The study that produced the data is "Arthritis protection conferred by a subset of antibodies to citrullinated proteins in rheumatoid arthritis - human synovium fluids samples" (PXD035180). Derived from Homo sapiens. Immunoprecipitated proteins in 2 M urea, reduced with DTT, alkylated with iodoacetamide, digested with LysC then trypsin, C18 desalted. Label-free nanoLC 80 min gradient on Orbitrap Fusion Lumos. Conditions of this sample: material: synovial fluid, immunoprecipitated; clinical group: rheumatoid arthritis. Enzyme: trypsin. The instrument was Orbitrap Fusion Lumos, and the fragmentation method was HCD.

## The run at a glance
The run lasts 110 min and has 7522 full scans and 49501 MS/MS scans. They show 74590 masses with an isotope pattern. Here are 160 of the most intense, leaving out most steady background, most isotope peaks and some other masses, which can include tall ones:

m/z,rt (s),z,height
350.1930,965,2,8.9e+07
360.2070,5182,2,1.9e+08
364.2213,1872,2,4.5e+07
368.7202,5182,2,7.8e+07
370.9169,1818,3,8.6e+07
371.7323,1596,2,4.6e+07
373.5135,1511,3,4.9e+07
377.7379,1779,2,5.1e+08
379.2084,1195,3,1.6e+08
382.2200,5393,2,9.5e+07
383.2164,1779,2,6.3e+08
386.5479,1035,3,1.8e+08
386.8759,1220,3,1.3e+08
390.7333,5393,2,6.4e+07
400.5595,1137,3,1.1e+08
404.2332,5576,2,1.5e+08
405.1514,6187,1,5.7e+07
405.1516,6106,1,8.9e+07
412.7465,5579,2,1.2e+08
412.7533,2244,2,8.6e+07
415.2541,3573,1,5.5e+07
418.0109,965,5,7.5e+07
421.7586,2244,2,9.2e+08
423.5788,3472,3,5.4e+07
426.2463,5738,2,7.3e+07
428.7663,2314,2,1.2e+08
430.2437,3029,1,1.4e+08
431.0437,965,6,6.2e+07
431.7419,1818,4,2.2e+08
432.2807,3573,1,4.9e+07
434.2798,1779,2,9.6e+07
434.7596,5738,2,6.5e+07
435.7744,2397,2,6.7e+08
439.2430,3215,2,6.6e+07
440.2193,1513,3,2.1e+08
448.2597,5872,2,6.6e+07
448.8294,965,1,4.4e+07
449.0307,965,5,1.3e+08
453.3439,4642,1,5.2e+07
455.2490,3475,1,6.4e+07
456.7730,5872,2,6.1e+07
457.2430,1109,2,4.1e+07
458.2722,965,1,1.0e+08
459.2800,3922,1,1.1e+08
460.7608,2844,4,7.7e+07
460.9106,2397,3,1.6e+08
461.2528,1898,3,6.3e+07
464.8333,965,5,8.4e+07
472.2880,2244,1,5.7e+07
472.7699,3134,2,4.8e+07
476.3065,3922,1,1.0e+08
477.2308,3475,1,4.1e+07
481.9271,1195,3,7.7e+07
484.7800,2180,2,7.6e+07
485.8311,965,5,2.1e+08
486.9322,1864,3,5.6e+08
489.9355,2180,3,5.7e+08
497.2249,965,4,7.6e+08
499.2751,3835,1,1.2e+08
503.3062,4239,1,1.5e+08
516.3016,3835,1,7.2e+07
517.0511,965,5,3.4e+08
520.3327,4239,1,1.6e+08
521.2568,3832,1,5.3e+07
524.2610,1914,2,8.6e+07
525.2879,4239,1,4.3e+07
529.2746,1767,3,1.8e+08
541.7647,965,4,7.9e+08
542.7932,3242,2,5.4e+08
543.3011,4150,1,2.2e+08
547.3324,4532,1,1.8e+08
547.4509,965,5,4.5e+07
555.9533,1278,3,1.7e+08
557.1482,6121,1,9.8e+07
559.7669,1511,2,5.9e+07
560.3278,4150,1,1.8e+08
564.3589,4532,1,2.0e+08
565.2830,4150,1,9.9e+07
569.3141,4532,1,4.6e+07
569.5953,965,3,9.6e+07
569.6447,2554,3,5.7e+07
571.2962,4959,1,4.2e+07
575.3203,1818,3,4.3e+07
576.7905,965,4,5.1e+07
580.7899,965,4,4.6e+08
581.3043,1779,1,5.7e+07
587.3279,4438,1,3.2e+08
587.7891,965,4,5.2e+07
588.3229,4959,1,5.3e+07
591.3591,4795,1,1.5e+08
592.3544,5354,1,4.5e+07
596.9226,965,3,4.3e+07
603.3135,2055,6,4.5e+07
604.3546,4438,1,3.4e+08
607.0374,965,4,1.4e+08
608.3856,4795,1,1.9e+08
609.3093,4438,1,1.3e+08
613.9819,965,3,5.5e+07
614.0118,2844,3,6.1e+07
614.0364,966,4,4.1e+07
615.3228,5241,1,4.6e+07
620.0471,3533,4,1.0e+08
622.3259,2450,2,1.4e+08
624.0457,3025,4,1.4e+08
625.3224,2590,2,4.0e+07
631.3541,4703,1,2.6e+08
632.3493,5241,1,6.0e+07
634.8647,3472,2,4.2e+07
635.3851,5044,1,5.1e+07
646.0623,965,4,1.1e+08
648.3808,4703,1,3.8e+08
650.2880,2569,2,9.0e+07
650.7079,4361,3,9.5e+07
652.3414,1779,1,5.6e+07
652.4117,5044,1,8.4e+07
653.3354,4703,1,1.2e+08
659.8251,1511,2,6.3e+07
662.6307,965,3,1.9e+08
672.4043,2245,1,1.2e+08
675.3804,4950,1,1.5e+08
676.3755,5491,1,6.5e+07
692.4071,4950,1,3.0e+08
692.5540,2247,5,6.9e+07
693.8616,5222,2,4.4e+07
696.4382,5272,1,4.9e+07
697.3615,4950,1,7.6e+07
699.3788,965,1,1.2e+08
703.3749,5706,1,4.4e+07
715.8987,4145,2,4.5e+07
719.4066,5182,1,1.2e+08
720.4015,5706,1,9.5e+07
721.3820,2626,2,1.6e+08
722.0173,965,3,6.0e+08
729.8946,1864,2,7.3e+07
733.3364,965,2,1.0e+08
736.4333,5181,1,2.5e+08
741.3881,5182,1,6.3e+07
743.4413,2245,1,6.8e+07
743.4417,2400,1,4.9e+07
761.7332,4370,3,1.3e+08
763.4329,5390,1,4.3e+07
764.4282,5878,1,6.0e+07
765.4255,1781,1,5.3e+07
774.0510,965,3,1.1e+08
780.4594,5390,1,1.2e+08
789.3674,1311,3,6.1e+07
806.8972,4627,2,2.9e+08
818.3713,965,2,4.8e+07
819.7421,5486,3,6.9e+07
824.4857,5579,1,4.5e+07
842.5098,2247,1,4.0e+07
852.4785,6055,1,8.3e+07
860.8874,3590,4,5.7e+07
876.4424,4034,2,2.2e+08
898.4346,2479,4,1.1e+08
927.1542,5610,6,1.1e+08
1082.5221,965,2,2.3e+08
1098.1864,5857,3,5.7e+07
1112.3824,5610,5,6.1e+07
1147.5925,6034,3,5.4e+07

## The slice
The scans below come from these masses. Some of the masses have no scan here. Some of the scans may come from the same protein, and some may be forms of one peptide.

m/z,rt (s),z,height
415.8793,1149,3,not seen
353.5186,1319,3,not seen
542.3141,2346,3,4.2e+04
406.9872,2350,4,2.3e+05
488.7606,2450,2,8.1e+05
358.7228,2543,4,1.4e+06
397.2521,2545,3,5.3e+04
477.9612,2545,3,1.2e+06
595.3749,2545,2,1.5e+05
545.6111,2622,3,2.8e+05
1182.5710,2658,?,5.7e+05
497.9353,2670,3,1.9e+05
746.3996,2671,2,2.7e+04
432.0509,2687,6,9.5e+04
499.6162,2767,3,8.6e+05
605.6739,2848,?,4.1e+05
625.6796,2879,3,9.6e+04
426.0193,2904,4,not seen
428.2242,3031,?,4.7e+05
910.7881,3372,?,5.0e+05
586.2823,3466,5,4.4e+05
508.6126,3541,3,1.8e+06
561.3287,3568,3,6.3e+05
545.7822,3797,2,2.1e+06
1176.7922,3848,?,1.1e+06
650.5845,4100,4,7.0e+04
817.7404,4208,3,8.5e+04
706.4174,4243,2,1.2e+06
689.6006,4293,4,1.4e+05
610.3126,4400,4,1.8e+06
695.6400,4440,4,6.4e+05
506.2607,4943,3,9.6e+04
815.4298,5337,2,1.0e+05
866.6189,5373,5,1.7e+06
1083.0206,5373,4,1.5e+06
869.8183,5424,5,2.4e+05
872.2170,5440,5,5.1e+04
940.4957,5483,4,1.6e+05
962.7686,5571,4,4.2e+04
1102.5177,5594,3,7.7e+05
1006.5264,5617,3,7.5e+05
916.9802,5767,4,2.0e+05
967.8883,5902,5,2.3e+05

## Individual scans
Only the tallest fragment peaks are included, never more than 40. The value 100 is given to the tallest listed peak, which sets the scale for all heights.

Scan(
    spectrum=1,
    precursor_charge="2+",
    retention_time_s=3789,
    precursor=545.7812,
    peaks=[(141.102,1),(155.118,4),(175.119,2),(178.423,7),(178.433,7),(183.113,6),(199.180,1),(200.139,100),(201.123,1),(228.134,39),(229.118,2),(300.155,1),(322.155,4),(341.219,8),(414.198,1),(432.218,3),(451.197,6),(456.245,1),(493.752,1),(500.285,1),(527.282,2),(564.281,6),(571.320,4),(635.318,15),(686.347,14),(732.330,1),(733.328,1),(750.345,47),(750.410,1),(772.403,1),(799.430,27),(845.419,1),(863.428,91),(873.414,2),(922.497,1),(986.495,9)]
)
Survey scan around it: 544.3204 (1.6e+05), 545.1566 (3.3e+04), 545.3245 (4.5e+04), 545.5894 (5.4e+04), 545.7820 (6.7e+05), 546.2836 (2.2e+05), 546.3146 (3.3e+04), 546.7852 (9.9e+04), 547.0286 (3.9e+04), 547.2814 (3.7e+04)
Sequences that fit:
  NIIDALEM[Oxidation]R, 0.99
Peak identities: y1 (175.119); y2 (322.155); y3 (451.197); y4 (564.281); y5 (635.318); y6 (750.345); y7 (863.428); y7++ (432.218); b2 (228.134); b3 (341.219); b4 (456.245); b5 (527.282); y4-CH4SO (500.285); y5-CH4SO (571.320); y6-CH4SO (686.347); y6-H2O (732.330); y7-CH4SO (799.430); y7-H2O (845.419); a2 (200.139); internal-ID-CO (201.123); internal-ID (229.118); internal-IDA (300.155)

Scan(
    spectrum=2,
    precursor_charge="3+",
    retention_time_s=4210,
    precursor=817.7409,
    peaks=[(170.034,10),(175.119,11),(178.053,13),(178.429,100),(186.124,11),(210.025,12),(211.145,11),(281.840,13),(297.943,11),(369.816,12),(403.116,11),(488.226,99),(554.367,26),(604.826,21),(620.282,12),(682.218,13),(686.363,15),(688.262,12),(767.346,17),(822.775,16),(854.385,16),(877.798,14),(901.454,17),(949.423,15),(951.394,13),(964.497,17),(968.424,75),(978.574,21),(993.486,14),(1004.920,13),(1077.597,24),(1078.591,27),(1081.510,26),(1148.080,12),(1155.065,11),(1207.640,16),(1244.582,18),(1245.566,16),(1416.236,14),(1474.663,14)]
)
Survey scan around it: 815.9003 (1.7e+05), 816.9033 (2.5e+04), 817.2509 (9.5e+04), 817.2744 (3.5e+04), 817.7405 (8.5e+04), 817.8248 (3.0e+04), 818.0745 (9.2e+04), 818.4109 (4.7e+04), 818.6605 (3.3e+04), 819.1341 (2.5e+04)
Sequences that fit:
  AALGKLPQQANDYLNSFNW[Oxidation]ER, 0.70
Peak identities: y1 (175.119); y4 (620.282); y5 (767.346); y6 (854.385); y7 (968.424); y8 (1081.510); y9 (1244.582); y15++ (949.423); y19++ (1155.065); b6 (554.367); b10 (978.574); b12 (1207.640); y3-H2O (488.226); y7-NH3 (951.394); b18-H2O++ (964.497); internal-GK (186.124); internal-LP (211.145)

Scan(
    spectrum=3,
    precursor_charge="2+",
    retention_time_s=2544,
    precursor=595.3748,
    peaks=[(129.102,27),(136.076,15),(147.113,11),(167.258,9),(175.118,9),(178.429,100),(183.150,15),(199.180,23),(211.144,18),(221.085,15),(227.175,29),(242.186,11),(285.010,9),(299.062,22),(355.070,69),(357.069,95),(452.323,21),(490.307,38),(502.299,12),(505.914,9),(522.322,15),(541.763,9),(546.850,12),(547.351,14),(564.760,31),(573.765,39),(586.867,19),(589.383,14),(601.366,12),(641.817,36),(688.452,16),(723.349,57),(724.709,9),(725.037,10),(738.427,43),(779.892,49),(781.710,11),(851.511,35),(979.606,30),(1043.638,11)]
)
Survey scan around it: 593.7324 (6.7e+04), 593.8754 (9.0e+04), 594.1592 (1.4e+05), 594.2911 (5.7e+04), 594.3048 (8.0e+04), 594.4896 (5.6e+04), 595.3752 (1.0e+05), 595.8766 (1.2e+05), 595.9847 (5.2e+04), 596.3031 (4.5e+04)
Sequences that fit:
  PLKLHVAGNLK, 0.99
Peak identities: y1 (147.113); y5 (502.299); y6 (601.366); y7 (738.427); y8 (851.511); y9 (979.606); y9++ (490.307); y10++ (546.850); b2 (211.144); b4 (452.323); b5 (589.383); b6 (688.452); b10 (1043.638); b10++ (522.322); y1-H2O (129.102); y2-H2O (242.186); a2 (183.150); p-NH3++ (586.867); y10++ 13C (547.351)

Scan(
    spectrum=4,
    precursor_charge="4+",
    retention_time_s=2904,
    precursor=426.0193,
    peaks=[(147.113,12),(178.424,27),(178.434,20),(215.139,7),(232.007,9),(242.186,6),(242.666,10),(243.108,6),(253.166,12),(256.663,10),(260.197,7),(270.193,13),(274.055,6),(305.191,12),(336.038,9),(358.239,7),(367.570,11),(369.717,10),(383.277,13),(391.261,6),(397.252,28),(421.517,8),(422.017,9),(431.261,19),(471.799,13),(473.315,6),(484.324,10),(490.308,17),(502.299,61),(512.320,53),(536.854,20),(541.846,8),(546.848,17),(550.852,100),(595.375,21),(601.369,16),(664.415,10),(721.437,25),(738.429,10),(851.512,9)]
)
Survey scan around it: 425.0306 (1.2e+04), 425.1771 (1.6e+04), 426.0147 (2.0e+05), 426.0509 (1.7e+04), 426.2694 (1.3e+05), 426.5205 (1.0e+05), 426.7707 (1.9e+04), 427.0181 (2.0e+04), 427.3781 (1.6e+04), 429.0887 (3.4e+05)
Relative to scan 3, the neutral mass is about 511.31 Da heavier. Shared peaks include that scan's y1, y5, y6, y7, y8, y9++ and y10++.
Sequences that fit:
  LRLEPLKLHVAGNLK, 0.99
Peak identities: y1 (147.113); y2 (260.197); y4 (431.261); y5 (502.299); y6 (601.369); y7 (738.429); y7++ (369.717); y8 (851.512); y9++ (490.308); y10++ (546.848); y11++ (595.375); y11+++ (397.252); b2 (270.193); b3 (383.277); b4 (512.320); b4++ (256.663); b5++ (305.191); b9++ (550.852); b9+++ (367.570); b12++ (664.415); b13++ (721.437); y2-H2O (242.186); b2-NH3 (253.166); b8-H2O++ (473.315); b9-H2O++ (541.846); a4 (484.324); p-H2O++++ (421.517); internal-AGN (243.108)

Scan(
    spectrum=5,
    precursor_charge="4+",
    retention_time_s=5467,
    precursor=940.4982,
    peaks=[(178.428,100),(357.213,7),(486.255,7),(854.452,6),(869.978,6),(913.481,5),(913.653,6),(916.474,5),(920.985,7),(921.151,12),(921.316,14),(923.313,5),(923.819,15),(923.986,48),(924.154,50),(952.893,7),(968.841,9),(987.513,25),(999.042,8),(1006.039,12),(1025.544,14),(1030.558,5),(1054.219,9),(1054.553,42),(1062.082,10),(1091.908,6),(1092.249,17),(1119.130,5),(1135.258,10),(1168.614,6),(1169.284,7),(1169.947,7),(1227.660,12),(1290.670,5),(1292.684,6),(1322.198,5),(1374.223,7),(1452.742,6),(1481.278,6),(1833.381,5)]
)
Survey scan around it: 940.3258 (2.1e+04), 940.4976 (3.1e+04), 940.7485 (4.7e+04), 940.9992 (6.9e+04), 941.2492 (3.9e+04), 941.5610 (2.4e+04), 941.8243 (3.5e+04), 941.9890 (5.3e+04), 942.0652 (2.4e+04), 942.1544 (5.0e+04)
Sequences that fit:
  AALTELSLGSAYQAM[Oxidation]ILGVDSKNIFNFKVSQEGLK, 0.60
Peak identities: y15++ (869.978); y19++ (1062.082); y22++ (1227.660); y27+++ (987.513); y29+++ (1054.219); y30+++ (1091.908); y32+++ (1168.614); b4 (357.213); b5 (486.255); y30+++ 13C (1092.249)

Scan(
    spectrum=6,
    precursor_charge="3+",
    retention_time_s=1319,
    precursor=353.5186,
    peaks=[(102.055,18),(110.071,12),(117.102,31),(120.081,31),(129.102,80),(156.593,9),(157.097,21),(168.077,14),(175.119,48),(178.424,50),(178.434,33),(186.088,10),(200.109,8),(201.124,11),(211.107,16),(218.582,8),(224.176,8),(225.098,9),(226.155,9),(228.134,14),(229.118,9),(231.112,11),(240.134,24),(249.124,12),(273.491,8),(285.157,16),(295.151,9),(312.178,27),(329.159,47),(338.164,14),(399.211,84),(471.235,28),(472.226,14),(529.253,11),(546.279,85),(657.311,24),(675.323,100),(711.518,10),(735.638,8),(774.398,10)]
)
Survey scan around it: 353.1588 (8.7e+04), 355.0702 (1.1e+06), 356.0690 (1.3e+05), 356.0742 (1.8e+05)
Sequences that fit:
  VQGVEFSHR, 0.99
Peak identities: y1 (175.119); y2 (312.178); y2++ (156.593); y3 (399.211); y3++ (200.109); y4 (546.279); y5 (675.323); y5++ (338.164); y6 (774.398); b2 (228.134); b3 (285.157); y2-NH3 (295.151); y4-NH3 (529.253); y5-H2O (657.311); y5-H2O++ (329.159); y8-H2O++ (471.235); b2-NH3 (211.107); internal-GV-CO (129.102); internal-GV (157.097); internal-QG (186.088); internal-VE-CO (201.124); internal-SH (225.098); internal-VE (229.118); imm E (102.055); imm H (110.071); imm F (120.081)

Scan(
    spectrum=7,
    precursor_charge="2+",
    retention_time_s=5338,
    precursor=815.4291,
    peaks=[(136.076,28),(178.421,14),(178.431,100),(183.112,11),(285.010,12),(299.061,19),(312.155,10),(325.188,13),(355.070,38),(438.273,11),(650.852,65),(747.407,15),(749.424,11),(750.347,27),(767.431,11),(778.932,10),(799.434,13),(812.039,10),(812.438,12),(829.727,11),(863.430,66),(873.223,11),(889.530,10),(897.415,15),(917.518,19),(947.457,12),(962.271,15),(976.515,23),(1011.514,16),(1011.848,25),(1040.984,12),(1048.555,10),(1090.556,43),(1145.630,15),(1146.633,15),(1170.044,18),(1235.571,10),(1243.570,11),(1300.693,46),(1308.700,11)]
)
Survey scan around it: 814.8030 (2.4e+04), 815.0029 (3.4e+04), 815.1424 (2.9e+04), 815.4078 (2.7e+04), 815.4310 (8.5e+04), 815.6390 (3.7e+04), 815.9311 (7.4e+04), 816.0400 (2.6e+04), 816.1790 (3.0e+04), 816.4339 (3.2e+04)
Compared with scan 1, the neutral mass is about 539.30 Da heavier. The peaks in common include that scan's y6 and y7. Shifted by that mass: that scan's b2 to 767.431 (b7 here).
Sequences that fit:
  LSEPINIIDALEM[Oxidation]R, 0.90
Peak identities: y6 (750.347); y7 (863.430); y8 (976.515); y9 (1090.556); y11 (1300.693); y11++ (650.852); b7 (767.431); b12 (1308.700); y7-CH4SO (799.434); b2-H2O (183.112); b3-H2O (312.155); b7-H2O (749.424); internal-PIN (325.188); internal-PINI (438.273)

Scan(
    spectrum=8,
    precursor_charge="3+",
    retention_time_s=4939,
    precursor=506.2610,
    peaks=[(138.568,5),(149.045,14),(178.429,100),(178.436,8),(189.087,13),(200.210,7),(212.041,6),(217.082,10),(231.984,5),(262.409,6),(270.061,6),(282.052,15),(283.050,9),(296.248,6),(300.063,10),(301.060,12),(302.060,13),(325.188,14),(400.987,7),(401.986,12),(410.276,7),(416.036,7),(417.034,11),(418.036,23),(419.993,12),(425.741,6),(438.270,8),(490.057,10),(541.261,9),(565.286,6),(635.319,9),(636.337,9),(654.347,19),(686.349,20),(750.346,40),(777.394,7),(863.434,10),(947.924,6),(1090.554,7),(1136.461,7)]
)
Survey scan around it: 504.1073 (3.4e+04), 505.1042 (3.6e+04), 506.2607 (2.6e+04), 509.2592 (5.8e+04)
Relative to scan 7, this peptide measures about 113.08 Da lighter. Shared peaks include scan 7's y6, y7 and y9. Moved by the same mass: that scan's b7 to 654.347 (b6 here).
Sequences that fit:
  SEPINIIDALEM[Oxidation]R, 0.99
Peak identities: y5 (635.319); y6 (750.346); y7 (863.434); y9 (1090.554); b2 (217.082); b5 (541.261); b6 (654.347); y6-CH4SO (686.349); b6-H2O (636.337); a2 (189.087); internal-PIN (325.188); internal-PINI (438.270)

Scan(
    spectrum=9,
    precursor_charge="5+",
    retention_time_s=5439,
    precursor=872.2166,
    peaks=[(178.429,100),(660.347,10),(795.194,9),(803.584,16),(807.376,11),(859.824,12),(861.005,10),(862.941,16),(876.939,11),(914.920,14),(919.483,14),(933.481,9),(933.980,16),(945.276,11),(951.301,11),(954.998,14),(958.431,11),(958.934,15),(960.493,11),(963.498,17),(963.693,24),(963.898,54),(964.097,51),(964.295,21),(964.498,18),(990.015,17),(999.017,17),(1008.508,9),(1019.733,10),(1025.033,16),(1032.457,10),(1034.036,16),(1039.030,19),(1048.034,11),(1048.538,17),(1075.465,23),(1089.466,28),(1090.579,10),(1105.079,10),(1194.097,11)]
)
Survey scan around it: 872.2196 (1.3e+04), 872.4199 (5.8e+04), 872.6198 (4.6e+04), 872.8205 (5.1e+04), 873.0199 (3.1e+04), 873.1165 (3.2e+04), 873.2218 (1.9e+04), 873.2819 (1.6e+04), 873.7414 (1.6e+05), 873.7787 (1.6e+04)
Sequences that fit:
  VQGVEFSHRLNTDIAGLASAIDM[Oxidation]STNYNSDSLHFS[Formyl]NVFR, 0.10
  VQGVEFSHRLNTDIAGLASAIDM[Oxidation]STNYNS[Formyl]DSLHFSNVFR, 0.10
  VQGVEFSHRLNTDIAGLASAIDM[Oxidation]STNYNSDS[Formyl]LHFSNVFR, 0.10
Peak identities (best match): y13++ (807.376); y15++ (914.920); y16++ (958.431); y18++ (1089.466); b16++ (862.941); b17++ (919.483); b18++ (954.998); b20++ (1034.036); b21++ (1090.579); b19-NH3++ (990.015); b20-H2O++ (1025.033); y16++ 13C (958.934)

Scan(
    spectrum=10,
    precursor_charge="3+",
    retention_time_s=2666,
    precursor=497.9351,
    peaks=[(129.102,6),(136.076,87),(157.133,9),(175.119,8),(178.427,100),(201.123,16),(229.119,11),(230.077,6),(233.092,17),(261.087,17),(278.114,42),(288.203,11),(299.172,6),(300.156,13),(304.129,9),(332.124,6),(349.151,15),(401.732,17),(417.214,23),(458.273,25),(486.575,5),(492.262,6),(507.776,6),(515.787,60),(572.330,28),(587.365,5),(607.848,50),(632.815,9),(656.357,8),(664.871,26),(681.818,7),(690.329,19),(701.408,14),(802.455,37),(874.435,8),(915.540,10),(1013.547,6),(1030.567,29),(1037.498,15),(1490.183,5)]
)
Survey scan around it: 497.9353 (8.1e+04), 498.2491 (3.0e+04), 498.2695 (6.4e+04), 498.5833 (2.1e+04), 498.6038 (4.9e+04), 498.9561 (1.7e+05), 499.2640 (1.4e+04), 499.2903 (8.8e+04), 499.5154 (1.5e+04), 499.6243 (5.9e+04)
Sequences that fit:
  YNALDLTNNGKLR, 0.99
Peak identities: y1 (175.119); y2 (288.203); y5 (587.365); y6 (701.408); y7 (802.455); y7++ (401.732); y8 (915.540); y8++ (458.273); y9 (1030.567); y9++ (515.787); y10++ (572.330); y11++ (607.848); y12++ (664.871); b2 (278.114); b3 (349.151); y9-NH3 (1013.547); y12-NH3++ (656.357); b2-NH3 (261.087); b3-NH3 (332.124); p-NH3+++ (492.262); internal-LD-CO (201.123); internal-LD (229.119); internal-NAL (299.172); internal-ALD (300.156); imm Y (136.076)

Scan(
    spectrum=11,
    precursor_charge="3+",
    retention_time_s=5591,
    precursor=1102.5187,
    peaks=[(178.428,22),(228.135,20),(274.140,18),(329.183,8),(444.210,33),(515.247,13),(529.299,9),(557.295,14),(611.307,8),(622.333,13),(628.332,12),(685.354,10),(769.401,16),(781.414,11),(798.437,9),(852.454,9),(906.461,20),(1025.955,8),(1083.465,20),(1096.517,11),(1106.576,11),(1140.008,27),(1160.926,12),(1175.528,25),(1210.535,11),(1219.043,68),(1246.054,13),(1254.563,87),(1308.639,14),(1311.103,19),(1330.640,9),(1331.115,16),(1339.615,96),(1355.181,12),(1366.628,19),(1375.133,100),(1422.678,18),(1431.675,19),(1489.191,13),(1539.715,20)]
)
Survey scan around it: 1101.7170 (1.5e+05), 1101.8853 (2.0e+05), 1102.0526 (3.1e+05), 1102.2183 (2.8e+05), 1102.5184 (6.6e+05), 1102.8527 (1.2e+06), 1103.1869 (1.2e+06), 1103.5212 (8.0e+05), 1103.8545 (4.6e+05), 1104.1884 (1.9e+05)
Sequences that fit:
  LNTDIAGLASAIDM[Dioxidation]STNYNSDSLHFSNVFR, 0.85
Peak identities: y5 (622.333); y6 (769.401); y7 (906.461); y9 (1106.576); y10++ (611.307); y11 (1308.639); y12 (1422.678); y17++ (1025.955); y18++ (1083.465); y19++ (1140.008); y20++ (1175.528); y21++ (1219.043); y22++ (1254.563); y23++ (1311.103); y24++ (1339.615); y25++ (1375.133); y26++ (1431.675); y27++ (1489.191); y28++ (1539.715); b2 (228.135); b3 (329.183); b4 (444.210); b5 (557.295); b6 (628.332); b7 (685.354); b8 (798.437); y21-NH3++ (1210.535); y22-NH3++ (1246.054); y25-NH3++ (1366.628); b8-NH3 (781.414); b9-NH3 (852.454); a5 (529.299); p-H2O+++ (1096.517)

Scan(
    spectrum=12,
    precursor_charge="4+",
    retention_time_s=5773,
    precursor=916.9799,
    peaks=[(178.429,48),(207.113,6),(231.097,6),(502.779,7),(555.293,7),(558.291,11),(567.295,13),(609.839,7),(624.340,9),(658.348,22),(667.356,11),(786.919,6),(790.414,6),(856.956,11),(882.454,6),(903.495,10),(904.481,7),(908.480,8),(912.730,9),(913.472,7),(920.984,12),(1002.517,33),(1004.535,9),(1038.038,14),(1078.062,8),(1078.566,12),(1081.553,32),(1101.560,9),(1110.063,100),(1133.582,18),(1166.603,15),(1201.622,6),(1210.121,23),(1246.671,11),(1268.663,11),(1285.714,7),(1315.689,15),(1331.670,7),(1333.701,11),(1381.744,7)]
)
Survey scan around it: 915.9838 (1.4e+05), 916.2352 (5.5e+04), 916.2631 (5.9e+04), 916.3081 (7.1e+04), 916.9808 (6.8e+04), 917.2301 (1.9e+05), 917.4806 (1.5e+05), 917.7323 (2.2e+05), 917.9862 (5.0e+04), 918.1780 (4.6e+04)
Sequences that fit:
  FSLDGKAALTELSLGSAYQAM[Oxidation]ILGVDSKNIFNFK, 0.90
Peak identities: y4 (555.293); y11 (1268.663); y12 (1381.744); y15++ (856.956); y16++ (920.984); y17++ (1002.517); y18++ (1038.038); y19++ (1081.553); y20++ (1110.063); y21++ (1166.603); y22++ (1210.121); b8 (790.414); b9 (903.495); b10 (1004.535); b10++ (502.779); b11 (1133.582); b11++ (567.295); b12 (1246.671); b13 (1333.701); b13++ (667.356); y20-CH4SO++ (1078.062); y20-NH3++ (1101.560); b11-H2O++ (558.291); b13-H2O (1315.689); b13-H2O++ (658.348); b16-H2O++ (786.919); a2 (207.113); p-NH3++++ (912.730); internal-TE (231.097); y20-CH4SO++ 13C (1078.566)

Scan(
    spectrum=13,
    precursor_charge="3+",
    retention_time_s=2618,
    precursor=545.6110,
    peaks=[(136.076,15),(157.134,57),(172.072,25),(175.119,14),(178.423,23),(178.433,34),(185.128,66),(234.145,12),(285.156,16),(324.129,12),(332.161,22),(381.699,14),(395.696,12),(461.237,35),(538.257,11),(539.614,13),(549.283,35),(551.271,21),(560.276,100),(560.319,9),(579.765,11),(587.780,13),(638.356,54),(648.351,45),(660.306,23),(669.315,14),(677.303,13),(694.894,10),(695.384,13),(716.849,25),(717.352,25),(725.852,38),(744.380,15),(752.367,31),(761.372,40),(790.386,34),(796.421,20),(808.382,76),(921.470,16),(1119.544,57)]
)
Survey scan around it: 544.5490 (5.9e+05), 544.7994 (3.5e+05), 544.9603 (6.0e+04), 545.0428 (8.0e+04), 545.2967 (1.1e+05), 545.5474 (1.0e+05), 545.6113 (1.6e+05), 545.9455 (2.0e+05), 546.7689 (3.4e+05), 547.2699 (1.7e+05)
Sequences that fit:
  LALW[Dioxidation]GEHTGQLYSK, 0.90
Peak identities: y2 (234.145); y5 (638.356); y7 (796.421); y10 (1119.544); y10++ (560.276); y11++ (669.315); y12++ (725.852); y13++ (761.372); b2 (185.128); y10-H2O++ (551.271); y11-H2O++ (660.306); y12-H2O++ (716.849); y13-H2O++ (752.367); a2 (157.134); internal-GEH (324.129); internal-LW[Dioxidation] (332.161); imm Y (136.076); y12-H2O++ 13C (717.352)

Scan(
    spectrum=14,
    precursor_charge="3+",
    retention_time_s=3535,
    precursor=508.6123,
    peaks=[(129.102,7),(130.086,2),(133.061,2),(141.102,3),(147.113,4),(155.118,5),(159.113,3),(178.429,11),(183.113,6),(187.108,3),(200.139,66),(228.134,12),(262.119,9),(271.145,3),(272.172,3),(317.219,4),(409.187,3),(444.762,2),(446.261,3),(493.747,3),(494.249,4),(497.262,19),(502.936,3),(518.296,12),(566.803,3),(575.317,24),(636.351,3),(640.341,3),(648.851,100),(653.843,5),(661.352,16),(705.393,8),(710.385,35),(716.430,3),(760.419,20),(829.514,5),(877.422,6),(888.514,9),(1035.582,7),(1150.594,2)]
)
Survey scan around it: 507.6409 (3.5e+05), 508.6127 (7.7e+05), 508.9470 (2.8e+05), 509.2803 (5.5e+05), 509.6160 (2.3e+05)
Sequences that fit:
  NIFNFKVSQEGLK, 0.99
Peak identities: y1 (147.113); y3 (317.219); y3++ (159.113); y4 (446.261); y6 (661.352); y7 (760.419); y8 (888.514); y8++ (444.762); y9 (1035.582); y9++ (518.296); y10++ (575.317); y11++ (648.851); y12++ (705.393); b2 (228.134); y1-H2O (129.102); y1-NH3 (130.086); y10-NH3++ (566.803); y11-NH3++ (640.341); a2 (200.139); p-NH3+++ (502.936); internal-VS (187.108); internal-FN (262.119); internal-FNF (409.187)

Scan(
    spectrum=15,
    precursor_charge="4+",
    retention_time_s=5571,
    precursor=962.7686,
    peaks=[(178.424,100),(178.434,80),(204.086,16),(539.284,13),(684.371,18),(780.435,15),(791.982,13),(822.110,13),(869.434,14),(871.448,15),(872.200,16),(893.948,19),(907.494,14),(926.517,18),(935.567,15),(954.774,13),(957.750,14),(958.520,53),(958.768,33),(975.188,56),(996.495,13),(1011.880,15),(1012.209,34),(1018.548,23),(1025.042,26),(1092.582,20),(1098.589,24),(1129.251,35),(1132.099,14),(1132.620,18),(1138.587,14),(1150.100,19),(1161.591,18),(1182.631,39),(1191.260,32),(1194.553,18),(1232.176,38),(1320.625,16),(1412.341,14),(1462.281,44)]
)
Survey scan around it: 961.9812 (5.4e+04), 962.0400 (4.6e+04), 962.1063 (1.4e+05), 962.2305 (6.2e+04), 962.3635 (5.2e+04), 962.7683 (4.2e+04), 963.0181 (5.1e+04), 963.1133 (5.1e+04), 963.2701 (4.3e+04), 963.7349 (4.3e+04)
Sequences that fit:
  QTVNLQLQPYSLVTTLNSDLKYNALDLTNNGKLR, 0.60
Peak identities: y18++ (1025.042); y20++ (1132.099); y21++ (1182.631); y22++ (1232.176); y26++ (1462.281); y26+++ (975.188); b6 (684.371); b5-NH3 (539.284); b7-NH3 (780.435); b8-H2O (907.494); p-NH3++++ (958.520); p-NH3++++ 13C (958.768)

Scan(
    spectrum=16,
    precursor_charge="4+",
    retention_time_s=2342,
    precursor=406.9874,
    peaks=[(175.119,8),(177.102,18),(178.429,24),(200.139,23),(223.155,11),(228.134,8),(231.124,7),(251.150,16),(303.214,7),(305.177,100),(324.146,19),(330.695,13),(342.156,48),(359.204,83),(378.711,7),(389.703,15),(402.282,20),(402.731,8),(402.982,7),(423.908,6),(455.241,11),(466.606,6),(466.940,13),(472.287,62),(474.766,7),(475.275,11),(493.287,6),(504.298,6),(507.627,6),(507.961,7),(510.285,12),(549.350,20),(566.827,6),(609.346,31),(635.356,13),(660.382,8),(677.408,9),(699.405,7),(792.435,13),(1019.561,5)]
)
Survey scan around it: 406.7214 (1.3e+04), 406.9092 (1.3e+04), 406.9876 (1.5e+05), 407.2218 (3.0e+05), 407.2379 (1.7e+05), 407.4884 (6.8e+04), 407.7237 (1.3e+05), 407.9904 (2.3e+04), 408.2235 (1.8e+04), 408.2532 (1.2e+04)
Sequences that fit:
  NLKHINIDQFVRK, 0.99
Peak identities: y2 (303.214); y3 (402.282); y4 (549.350); y5 (677.408); y6 (792.435); y8 (1019.561); y8++ (510.285); y9++ (566.827); y10++ (635.356); y10+++ (423.908); y11++ (699.405); y11+++ (466.606); y12+++ (504.298); b2 (228.134); b4 (493.287); b8++ (474.766); y5-NH3 (660.382); y5-NH3++ (330.695); b4-H2O (475.275); a2 (200.139); p-NH3++++ (402.731); p-NH3++++ 13C (402.982)

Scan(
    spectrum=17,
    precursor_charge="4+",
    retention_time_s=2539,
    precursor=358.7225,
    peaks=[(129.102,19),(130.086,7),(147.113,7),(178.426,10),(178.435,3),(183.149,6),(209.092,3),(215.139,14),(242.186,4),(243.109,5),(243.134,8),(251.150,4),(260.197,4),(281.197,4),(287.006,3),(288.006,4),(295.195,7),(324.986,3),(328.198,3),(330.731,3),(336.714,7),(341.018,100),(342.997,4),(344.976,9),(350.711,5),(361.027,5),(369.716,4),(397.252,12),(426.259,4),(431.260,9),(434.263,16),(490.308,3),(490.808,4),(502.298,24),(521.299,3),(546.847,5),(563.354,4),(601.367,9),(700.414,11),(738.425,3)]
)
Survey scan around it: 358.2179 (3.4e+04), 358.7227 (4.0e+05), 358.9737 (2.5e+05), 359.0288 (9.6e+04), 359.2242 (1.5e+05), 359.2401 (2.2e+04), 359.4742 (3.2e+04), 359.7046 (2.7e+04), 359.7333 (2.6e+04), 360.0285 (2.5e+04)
Against scan 3, this peptide measures about 242.13 Da heavier. Shared peaks include that scan's y1, y5, y6, y7, y9++ and y10++.
Sequences that fit:
  LEPLKLHVAGNLK, 0.99
Peak identities: y1 (147.113); y2 (260.197); y4 (431.260); y5 (502.298); y6 (601.367); y7 (738.425); y7++ (369.716); y8++ (426.259); y9++ (490.308); y10++ (546.847); y11+++ (397.252); b2 (243.134); y1-H2O (129.102); y1-NH3 (130.086); y2-H2O (242.186); b5-H2O (563.354); a2 (215.139); internal-AGN (243.109); y9++ 13C (490.808)

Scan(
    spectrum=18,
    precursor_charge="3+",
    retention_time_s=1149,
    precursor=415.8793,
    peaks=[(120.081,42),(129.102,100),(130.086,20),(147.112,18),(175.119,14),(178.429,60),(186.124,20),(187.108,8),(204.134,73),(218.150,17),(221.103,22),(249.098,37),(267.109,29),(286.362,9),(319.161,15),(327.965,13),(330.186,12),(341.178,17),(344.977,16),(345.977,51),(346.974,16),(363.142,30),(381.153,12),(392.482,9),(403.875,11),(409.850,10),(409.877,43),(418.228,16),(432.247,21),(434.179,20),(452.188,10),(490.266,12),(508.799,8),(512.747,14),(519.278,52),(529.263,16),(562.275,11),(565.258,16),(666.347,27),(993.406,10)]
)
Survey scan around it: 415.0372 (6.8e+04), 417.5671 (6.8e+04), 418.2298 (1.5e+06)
Sequences that fit:
  EHNAKFSLDGK, 0.99
Peak identities: y1 (147.112); y2 (204.134); y3 (319.161); y4 (432.247); y5 (519.278); y6 (666.347); y9++ (490.266); b2 (267.109); b3 (381.153); b4 (452.188); y1-H2O (129.102); y1-NH3 (130.086); y2-H2O (186.124); y2-NH3 (187.108); b2-H2O (249.098); b3-H2O (363.142); b4-H2O (434.179); b5-H2O (562.275); b9-H2O++ (512.747); p-H2O+++ (409.877); imm F (120.081)

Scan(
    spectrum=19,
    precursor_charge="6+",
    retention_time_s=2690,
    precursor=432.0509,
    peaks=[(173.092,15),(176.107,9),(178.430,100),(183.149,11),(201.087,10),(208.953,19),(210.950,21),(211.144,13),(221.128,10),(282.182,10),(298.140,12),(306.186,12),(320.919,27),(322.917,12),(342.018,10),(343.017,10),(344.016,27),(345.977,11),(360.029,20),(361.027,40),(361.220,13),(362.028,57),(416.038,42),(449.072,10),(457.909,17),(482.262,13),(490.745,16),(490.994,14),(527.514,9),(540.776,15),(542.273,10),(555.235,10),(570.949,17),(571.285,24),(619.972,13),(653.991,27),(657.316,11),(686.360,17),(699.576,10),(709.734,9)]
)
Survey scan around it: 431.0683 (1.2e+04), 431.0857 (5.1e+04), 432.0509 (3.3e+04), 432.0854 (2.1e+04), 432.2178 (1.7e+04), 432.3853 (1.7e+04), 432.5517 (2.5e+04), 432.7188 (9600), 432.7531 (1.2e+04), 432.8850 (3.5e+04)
Sequences that fit:
  AEPLAFTFSHDYKGSTSHHLVSR, 0.90
Peak identities: y3 (361.220); y5++ (306.186); y10++ (540.776); y12++ (686.360); y12+++ (457.909); y15+++ (570.949); y16+++ (619.972); b2 (201.087); b3 (298.140); b5 (482.262); a2 (173.092); internal-PLA (282.182); y15+++ 13C (571.285)

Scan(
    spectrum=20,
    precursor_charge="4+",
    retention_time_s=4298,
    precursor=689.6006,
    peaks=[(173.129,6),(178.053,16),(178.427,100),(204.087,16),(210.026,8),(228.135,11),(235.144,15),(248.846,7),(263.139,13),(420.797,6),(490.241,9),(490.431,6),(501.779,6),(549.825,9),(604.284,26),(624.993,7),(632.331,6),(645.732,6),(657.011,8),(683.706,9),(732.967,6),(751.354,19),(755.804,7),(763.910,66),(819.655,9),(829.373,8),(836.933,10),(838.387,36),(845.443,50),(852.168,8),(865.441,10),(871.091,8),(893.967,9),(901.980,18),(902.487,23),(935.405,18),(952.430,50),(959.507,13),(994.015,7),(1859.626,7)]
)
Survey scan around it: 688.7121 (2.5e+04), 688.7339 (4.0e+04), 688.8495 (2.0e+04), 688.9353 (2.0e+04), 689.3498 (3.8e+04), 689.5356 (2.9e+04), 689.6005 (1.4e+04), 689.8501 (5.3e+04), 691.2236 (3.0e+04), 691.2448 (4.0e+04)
Sequences that fit:
  YRAALGKLPQQANDYLNSFNWER isolated at M+1, 0.90
Peak identities: y3 (490.241); y4 (604.284); y5 (751.354); y6 (838.387); y7 (952.430); b10++ (549.825); b14++ (763.910); b15++ (845.443); b16++ (901.980); y7-NH3 (935.405); b15-NH3++ (836.933); b18-NH3++ (994.015); internal-LN (228.135); b16++ 13C (902.487)

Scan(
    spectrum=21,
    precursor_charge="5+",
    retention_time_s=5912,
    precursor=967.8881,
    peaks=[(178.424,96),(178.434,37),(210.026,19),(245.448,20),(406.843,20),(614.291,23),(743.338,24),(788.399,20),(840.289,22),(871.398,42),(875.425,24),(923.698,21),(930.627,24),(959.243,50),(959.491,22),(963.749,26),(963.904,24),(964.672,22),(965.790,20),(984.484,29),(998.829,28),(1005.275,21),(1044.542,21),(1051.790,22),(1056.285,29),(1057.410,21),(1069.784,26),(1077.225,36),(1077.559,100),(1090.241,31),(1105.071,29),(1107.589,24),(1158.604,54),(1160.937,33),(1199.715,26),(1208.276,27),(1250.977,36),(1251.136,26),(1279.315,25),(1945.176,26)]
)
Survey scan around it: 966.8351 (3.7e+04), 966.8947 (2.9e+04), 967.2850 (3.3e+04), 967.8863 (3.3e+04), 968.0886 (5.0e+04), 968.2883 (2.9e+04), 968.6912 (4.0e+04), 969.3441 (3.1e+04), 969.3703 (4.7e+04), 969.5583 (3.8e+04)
Sequences that fit:
  DAVEKPQEFTIVAFVKYDKNQDVHSINLPFFETLQEYFER isolated at M+1, 0.60
Peak identities: y4 (614.291); y5 (743.338); y6 (871.398); y7 (984.484); b14++ (788.399); b19++ (1105.071); b28+++ (1077.225); b30+++ (1158.604); b28+++ 13C (1077.559)

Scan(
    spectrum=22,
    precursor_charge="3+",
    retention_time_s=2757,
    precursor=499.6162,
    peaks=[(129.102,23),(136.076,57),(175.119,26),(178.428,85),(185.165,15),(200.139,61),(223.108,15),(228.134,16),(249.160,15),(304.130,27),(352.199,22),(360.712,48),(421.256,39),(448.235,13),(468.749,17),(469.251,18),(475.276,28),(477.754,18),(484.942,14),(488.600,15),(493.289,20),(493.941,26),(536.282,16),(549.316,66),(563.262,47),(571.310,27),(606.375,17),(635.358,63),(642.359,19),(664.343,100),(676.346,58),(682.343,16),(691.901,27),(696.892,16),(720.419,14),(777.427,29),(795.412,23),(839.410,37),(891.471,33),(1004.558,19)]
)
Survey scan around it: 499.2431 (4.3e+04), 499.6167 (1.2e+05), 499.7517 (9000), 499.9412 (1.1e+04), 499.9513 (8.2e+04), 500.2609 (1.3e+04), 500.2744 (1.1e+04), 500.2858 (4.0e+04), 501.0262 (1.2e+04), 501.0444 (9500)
Compared with scan 16, this peptide measures about 128.09 Da lighter. Recurring here: scan 16's b2 and b4. Shifted by that mass: scan 16's y2 to 175.119 (y1 here), y4 to 421.256 (y3 here), y5 to 549.316 (y4 here), y6 to 664.343 (y5 here), y8 to 891.471 (y7 here).
Sequences that fit:
  NLKHINIDQFVR, 0.99
Peak identities: y1 (175.119); y3 (421.256); y4 (549.316); y5 (664.343); y6 (777.427); y7 (891.471); y8 (1004.558); y9++ (571.310); y10++ (635.358); y11++ (691.901); b2 (228.134); b4 (493.289); b5 (606.375); b6 (720.419); b6++ (360.712); b4-H2O (475.276); b6-NH3++ (352.199); a2 (200.139); p-NH3+++ (493.941)

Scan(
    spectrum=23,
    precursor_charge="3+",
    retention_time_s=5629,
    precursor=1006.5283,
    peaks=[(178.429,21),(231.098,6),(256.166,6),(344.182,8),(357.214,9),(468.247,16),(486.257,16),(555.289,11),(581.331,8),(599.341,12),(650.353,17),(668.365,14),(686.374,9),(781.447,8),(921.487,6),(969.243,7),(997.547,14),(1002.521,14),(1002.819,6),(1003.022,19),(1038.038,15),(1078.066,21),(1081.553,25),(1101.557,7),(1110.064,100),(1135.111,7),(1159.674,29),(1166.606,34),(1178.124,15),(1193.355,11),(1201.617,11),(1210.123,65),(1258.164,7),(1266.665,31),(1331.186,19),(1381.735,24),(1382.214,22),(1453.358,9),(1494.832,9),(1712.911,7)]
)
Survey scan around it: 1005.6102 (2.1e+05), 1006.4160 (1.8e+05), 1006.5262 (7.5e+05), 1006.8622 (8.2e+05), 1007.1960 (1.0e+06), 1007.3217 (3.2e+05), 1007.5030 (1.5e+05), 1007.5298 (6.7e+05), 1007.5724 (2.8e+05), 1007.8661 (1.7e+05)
Relative to scan 12, this peptide measures about 647.33 Da lighter. Shared peaks include scan 12's y4, y17++, y18++, y19++, y20++, y21++ and y22++. Shifted by that mass: that scan's b9 to 256.166 (b3 here), b10 to 357.214 (b4 here), b11 to 486.257 (b5 here), b12 to 599.341 (b6 here), b13 to 686.374 (b7 here).
Sequences that fit:
  AALTELSLGSAYQAM[Oxidation]ILGVDSKNIFNFK, 0.99
Peak identities: y4 (555.289); y8 (997.547); y13 (1494.832); y15 (1712.911); y17++ (1002.521); y18++ (1038.038); y19++ (1081.553); y20++ (1110.064); y21++ (1166.606); y22++ (1210.123); y23++ (1266.665); y24++ (1331.186); b3 (256.166); b4 (357.214); b5 (486.257); b6 (599.341); b7 (686.374); y20-CH4SO++ (1078.066); y20-NH3++ (1101.557); y22-CH4SO++ (1178.124); y22-NH3++ (1201.617); b5-H2O (468.247); b6-H2O (581.331); b8-H2O (781.447); internal-TE (231.098); internal-LTE (344.182); y17++ 13C (1003.022)

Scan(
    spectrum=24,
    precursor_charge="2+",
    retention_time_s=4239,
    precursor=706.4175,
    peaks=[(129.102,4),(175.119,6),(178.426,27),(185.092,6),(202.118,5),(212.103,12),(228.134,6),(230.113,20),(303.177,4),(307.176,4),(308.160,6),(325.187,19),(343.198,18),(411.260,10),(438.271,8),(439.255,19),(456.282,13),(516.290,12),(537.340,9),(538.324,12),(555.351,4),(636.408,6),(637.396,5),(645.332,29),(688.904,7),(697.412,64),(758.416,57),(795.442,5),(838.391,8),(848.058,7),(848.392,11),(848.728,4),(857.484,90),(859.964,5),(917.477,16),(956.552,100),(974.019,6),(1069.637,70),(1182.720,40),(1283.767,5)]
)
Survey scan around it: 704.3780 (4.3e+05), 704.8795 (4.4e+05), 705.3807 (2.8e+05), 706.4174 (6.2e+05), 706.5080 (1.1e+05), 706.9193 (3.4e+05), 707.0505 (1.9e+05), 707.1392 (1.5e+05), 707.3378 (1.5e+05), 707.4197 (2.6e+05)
Sequences that fit:
  QTIIVVLENVQR, 0.99
Peak identities: y1 (175.119); y2 (303.177); y4 (516.290); y5 (645.332); y6 (758.416); y7 (857.484); y8 (956.552); y9 (1069.637); y10 (1182.720); y11 (1283.767); b2 (230.113); b3 (343.198); b4 (456.282); b5 (555.351); b2-H2O (212.103); b3-H2O (325.187); b4-H2O (438.271); b4-NH3 (439.255); b5-H2O (537.340); b5-NH3 (538.324); b6-H2O (636.408); b6-NH3 (637.396); a2 (202.118); p-H2O++ (697.412); internal-VQ (228.134)

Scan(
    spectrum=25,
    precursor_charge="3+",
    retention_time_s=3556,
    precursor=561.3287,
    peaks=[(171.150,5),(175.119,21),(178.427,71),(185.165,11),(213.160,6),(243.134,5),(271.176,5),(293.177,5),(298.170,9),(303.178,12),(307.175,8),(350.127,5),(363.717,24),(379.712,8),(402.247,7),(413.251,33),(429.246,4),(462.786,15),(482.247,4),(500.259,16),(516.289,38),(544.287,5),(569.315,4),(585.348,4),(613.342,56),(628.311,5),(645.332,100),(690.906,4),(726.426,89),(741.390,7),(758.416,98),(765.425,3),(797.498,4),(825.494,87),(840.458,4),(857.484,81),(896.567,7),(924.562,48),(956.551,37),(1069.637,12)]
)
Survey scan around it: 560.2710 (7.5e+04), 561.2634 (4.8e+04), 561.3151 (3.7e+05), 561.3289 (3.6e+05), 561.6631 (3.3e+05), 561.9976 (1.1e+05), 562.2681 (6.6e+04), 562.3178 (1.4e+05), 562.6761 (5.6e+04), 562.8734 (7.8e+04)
Compared with scan 24, the neutral mass is about 270.14 Da heavier. Shared peaks include that scan's y1, y2, y4, y5, y6, y7, y8 and y9. Shifted by that mass: scan 24's b2 to 500.259 (b4 here), b3 to 613.342 (b5 here), b4 to 726.426 (b6 here), b5 to 825.494 (b7 here).
Sequences that fit:
  NRQTIIVVLENVQR, 0.99
Peak identities: y1 (175.119); y2 (303.178); y3 (402.247); y4 (516.289); y5 (645.332); y6 (758.416); y6++ (379.712); y7 (857.484); y7++ (429.246); y8 (956.551); y9 (1069.637); b4 (500.259); b5 (613.342); b5++ (307.175); b6 (726.426); b6++ (363.717); b7 (825.494); b7++ (413.251); b8 (924.562); b8++ (462.786); y5-NH3 (628.311); y6-NH3 (741.390); y7-NH3 (840.458); b4-H2O (482.247); b5-H2O++ (298.170); a5 (585.348); a7 (797.498); a8 (896.567); internal-IV-CO (185.165); internal-IV (213.160); internal-LE (243.134)

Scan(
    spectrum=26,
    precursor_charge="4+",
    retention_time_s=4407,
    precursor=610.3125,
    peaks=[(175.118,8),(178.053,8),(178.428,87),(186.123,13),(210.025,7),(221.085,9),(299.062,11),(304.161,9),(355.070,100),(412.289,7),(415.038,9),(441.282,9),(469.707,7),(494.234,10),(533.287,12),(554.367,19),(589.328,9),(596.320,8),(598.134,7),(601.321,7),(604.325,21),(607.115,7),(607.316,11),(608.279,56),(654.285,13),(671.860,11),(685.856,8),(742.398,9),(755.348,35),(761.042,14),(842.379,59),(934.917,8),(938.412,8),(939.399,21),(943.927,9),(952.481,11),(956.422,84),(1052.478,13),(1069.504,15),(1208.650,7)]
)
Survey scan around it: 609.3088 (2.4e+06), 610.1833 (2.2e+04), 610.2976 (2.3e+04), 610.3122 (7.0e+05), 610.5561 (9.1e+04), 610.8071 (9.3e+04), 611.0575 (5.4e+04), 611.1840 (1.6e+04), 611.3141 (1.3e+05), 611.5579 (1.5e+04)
Sequences that fit:
  AALGKLPQQANDYLNSFNWER isolated at M+3, 0.90
Peak identities: y1 (175.118); y2 (304.161); b5 (441.282); b6 (554.367); b12++ (604.325); b13++ (685.856); b14++ (742.398)

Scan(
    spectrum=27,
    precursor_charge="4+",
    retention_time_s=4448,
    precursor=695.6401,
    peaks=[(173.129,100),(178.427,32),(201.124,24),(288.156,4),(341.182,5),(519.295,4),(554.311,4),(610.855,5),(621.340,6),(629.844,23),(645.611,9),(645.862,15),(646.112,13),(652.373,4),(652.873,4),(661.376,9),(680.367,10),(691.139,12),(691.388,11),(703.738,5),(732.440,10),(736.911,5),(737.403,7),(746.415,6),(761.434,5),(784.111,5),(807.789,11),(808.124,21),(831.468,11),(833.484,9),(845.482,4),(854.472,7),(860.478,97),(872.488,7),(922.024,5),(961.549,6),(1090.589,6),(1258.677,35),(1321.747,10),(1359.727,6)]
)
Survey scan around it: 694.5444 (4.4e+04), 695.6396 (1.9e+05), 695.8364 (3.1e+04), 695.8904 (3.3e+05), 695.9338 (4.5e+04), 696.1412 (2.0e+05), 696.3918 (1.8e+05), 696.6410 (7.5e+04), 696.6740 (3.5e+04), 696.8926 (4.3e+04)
Sequences that fit:
  SISAALEHKVSALLTPAEQTGTWKLK, 0.99
Peak identities: y6 (732.440); y7 (833.484); y8 (961.549); y9 (1090.589); y11 (1258.677); y11++ (629.844); y12 (1359.727); y12++ (680.367); y13++ (736.911); y16++ (872.488); y17++ (922.024); y20+++ (746.415); y21+++ (784.111); y22+++ (807.789); y23+++ (831.468); y24+++ (860.478); y24++++ (645.611); b2 (201.124); b3 (288.156); b15++ (761.434); b17++ (845.482); b4-H2O (341.182); b13-NH3++ (645.862); a2 (173.129); p-H2O++++ (691.139); p-NH3++++ (691.388); y22+++ 13C (808.124)

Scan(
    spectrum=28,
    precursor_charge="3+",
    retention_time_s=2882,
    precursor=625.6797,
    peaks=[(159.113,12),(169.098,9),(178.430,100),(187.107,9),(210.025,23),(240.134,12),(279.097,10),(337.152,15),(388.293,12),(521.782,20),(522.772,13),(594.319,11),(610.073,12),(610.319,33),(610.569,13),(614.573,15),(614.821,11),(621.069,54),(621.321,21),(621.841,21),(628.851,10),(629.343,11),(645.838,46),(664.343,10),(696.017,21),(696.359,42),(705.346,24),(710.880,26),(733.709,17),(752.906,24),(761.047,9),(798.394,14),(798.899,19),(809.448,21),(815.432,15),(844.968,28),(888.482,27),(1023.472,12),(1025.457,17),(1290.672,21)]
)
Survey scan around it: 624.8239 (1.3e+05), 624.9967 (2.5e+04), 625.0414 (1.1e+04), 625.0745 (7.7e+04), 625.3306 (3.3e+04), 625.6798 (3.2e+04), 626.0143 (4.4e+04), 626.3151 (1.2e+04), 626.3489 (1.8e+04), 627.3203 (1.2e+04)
Sequences that fit:
  VSALLTPAEQTGTW[Dioxidation]KLK, 0.35
Peak identities: y3 (388.293); y11 (1290.672); y11++ (645.838); y12++ (696.359); y13++ (752.906); y14++ (809.448); y15++ (844.968); y16++ (888.482); b2 (187.107); b2-H2O (169.098); b3-H2O (240.134); a2 (159.113)

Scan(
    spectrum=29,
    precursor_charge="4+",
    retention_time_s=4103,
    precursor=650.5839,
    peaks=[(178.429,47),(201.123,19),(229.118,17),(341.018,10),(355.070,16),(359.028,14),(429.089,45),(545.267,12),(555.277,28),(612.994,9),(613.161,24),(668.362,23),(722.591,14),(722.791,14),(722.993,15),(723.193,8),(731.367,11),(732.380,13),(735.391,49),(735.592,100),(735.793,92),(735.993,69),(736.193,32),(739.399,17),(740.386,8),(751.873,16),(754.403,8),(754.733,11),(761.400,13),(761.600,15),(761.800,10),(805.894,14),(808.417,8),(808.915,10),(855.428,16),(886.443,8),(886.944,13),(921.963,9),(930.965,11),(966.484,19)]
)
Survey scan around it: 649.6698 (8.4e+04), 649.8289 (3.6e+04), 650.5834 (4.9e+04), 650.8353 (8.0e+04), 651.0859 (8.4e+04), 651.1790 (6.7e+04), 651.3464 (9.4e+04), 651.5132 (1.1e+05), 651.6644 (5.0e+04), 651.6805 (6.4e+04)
Sequences that fit:
  GAYQNNEIKHIYAISSAALSASYK, 0.60
Peak identities: y5 (555.277); y6 (668.362); y7 (739.399); b13++ (751.873); b14++ (808.417); b17++ (930.965); b18++ (966.484); b16-H2O++ (886.443); b17-H2O++ (921.963); b14++ 13C (808.915); b16-H2O++ 13C (886.944)

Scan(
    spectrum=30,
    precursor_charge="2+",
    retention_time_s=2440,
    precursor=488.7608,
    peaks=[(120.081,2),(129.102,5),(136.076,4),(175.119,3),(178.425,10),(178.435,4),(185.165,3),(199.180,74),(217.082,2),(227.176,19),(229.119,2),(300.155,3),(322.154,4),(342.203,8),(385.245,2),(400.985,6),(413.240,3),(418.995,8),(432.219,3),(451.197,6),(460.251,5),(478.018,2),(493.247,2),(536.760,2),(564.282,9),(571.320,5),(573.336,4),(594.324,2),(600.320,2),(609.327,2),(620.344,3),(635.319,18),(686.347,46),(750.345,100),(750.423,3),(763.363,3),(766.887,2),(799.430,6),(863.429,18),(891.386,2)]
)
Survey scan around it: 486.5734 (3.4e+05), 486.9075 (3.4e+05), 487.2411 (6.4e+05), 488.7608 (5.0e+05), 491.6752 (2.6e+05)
Against scan 1, this peptide measures about 114.04 Da lighter. Shared peaks include that scan's y1, y2, y3, y4, y5, y6, y7 and y7++. Shifted by that mass: scan 1's b3 to 227.176 (b2 here), b4 to 342.203 (b3 here), b5 to 413.240 (b4 here).
Sequences that fit:
  IIDALEM[Oxidation]R, 0.99
Peak identities: y1 (175.119); y2 (322.154); y3 (451.197); y4 (564.282); y5 (635.319); y6 (750.345); y7 (863.429); y7++ (432.219); b2 (227.176); b3 (342.203); b4 (413.240); y5-CH4SO (571.320); y6-CH4SO (686.347); y7-CH4SO (799.430); a2 (199.180); a4 (385.245); internal-ID (229.119); internal-IDA (300.155)

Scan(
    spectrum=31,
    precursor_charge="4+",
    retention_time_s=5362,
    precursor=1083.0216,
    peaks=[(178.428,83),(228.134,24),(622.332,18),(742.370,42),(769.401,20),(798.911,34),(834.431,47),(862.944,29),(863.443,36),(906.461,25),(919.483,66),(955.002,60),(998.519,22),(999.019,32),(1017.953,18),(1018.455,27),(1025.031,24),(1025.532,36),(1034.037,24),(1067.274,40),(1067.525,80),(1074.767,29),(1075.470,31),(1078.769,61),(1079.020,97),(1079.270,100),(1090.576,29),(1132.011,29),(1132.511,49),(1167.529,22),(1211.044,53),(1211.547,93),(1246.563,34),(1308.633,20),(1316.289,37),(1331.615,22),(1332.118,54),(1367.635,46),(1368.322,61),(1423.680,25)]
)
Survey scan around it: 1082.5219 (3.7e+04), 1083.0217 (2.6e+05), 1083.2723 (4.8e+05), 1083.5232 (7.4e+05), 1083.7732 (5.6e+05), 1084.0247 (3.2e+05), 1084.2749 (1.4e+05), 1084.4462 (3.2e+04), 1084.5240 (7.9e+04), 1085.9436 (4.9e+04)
Against scan 11, this peptide measures about 1023.52 Da heavier. Recurring here: that scan's y5, y6, y7 and y11.
Sequences that fit:
  VQGVEFSHRLNTDIAGLASAIDM[Oxidation]STNYNSDSLHFSNVFR, 0.90
Peak identities: y5 (622.332); y6 (769.401); y7 (906.461); y11 (1308.633); y17++ (1017.953); y18++ (1075.470); y19++ (1132.011); y20++ (1167.529); y21++ (1211.044); y22++ (1246.563); y24++ (1331.615); y26++ (1423.680); b2 (228.134); b13++ (742.370); b14++ (798.911); b15++ (834.431); b16++ (862.944); b17++ (919.483); b18++ (955.002); b19++ (998.519); b20++ (1034.037); b21++ (1090.576); b20-H2O++ (1025.031); b20-NH3++ (1025.532); p-NH3++++ (1078.769); b16++ 13C (863.443); b19++ 13C (999.019); y17++ 13C (1018.455); p-NH3++++ 13C (1079.020); p-NH3++++ 13C2 (1079.270); y19++ 13C (1132.511); y21++ 13C (1211.547); y24++ 13C (1332.118)

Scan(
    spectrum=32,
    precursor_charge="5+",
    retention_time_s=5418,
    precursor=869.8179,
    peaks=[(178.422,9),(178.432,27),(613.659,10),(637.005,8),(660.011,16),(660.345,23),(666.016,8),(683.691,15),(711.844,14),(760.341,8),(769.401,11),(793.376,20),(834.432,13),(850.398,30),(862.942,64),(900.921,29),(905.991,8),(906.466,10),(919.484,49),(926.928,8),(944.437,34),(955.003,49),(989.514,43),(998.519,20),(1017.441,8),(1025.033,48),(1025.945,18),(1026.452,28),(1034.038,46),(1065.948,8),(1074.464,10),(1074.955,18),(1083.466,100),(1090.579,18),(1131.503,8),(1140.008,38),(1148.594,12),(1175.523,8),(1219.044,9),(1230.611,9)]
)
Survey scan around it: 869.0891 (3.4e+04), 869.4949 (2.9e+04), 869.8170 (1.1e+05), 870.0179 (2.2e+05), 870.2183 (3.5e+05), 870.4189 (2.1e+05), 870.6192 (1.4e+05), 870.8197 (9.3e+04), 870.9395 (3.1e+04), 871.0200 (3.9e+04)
Sequences that fit:
  VQGVEFSHRLNTDIAGLASAIDM[Dioxidation]STNYNSDSLHFSNVFR, 0.40
Peak identities: y6 (769.401); y7 (906.466); y12++ (711.844); y13++ (793.376); y14++ (850.398); y15++ (900.921); y16++ (944.437); y17++ (1025.945); y18++ (1083.466); y19++ (1140.008); y19+++ (760.341); y20++ (1175.523); y21++ (1219.044); b15++ (834.432); b16++ (862.942); b17++ (919.484); b18++ (955.003); b18+++ (637.005); b19++ (998.519); b19+++ (666.016); b20++ (1034.038); b21++ (1090.579); y17-NH3++ (1017.441); y18-H2O++ (1074.464); y18-NH3++ (1074.955); y19-NH3++ (1131.503); b19-H2O++ (989.514); b20-H2O++ (1025.033); y17++ 13C (1026.452)

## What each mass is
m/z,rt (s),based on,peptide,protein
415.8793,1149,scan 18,EHNAKFSLDGK,APOB
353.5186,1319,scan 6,VQGVEFSHR,APOB
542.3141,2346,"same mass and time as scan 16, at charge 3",NLKHINIDQFVRK,APOB
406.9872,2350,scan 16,NLKHINIDQFVRK,APOB
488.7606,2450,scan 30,IIDALEM[Oxidation]R,APOB
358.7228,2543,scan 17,LEPLKLHVAGNLK,APOB
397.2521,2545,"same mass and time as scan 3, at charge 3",PLKLHVAGNLK,APOB
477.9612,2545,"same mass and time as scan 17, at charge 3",LEPLKLHVAGNLK,APOB
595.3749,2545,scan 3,PLKLHVAGNLK,APOB
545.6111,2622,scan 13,LALW[Dioxidation]GEHTGQLYSK,APOB
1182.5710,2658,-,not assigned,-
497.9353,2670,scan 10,YNALDLTNNGKLR,APOB
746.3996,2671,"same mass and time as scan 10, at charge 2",YNALDLTNNGKLR,APOB
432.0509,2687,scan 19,AEPLAFTFSHDYKGSTSHHLVSR,APOB
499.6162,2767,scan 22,NLKHINIDQFVR,APOB
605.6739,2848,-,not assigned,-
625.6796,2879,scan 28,VSALLTPAEQTGTW[Dioxidation]KLK (only a guess),"APOB, if the peptide is right"
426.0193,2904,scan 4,LRLEPLKLHVAGNLK,APOB
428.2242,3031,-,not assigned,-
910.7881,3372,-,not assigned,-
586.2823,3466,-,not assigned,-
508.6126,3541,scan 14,NIFNFKVSQEGLK,APOB
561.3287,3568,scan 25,NRQTIIVVLENVQR,APOB
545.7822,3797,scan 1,NIIDALEM[Oxidation]R,APOB
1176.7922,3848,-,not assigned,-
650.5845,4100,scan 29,GAYQNNEIKHIYAISSAALSASYK (uncertain),"APOB, if the peptide is right"
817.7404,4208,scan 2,AALGKLPQQANDYLNSFNW[Oxidation]ER (uncertain),"APOB, if the peptide is right"
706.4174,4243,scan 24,QTIIVVLENVQR,APOB
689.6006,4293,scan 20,YRAALGKLPQQANDYLNSFNWER isolated at M+1,APOB
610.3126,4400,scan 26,AALGKLPQQANDYLNSFNWER isolated at M+3,APOB
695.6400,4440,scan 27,SISAALEHKVSALLTPAEQTGTWKLK,APOB
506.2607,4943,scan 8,SEPINIIDALEM[Oxidation]R,APOB
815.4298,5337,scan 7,LSEPINIIDALEM[Oxidation]R,APOB
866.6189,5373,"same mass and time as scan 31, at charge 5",VQGVEFSHRLNTDIAGLASAIDM[Oxidation]STNYNSDSLHFSNVFR,APOB
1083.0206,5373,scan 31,VQGVEFSHRLNTDIAGLASAIDM[Oxidation]STNYNSDSLHFSNVFR,APOB
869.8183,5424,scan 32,VQGVEFSHRLNTDIAGLASAIDM[Dioxidation]STNYNSDSLHFSNVFR (only a guess),"APOB, if the peptide is right"
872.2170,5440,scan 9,VQGVEFSHRLNTDIAGLASAIDM[Oxidation]STNYNSDSLHFS[Formyl]NVFR (only a guess),"APOB, if the peptide is right"
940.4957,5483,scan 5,AALTELSLGSAYQAM[Oxidation]ILGVDSKNIFNFKVSQEGLK (uncertain),"APOB, if the peptide is right"
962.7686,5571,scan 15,QTVNLQLQPYSLVTTLNSDLKYNALDLTNNGKLR (uncertain),"APOB, if the peptide is right"
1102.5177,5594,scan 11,LNTDIAGLASAIDM[Dioxidation]STNYNSDSLHFSNVFR,APOB
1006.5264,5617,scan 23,AALTELSLGSAYQAM[Oxidation]ILGVDSKNIFNFK,APOB
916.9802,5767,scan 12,FSLDGKAALTELSLGSAYQAM[Oxidation]ILGVDSKNIFNFK,APOB
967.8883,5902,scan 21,DAVEKPQEFTIVAFVKYDKNQDVHSINLPFFETLQEYFER isolated at M+1 (uncertain),"APOB, if the peptide is right"

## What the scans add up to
- Scans 1, 3, 4, 6, 7, 8, 10, 11, 12, 13, 14, 16, 17, 18, 19, 20, 22, 23, 24, 25, 26, 27, 30 and 31: 24 peptides of Apolipoprotein B-100 (APOB, P04114). These scans cover residues 1692-1737, 1803-1828, 1859-1897, 1917-1930, 1935-1957, 1959-1984, 2030-2043 and 2084-2133 of its 4563 residues. Scans 2, 5, 9, 15, 21, 28, 29 and 32 may belong here too.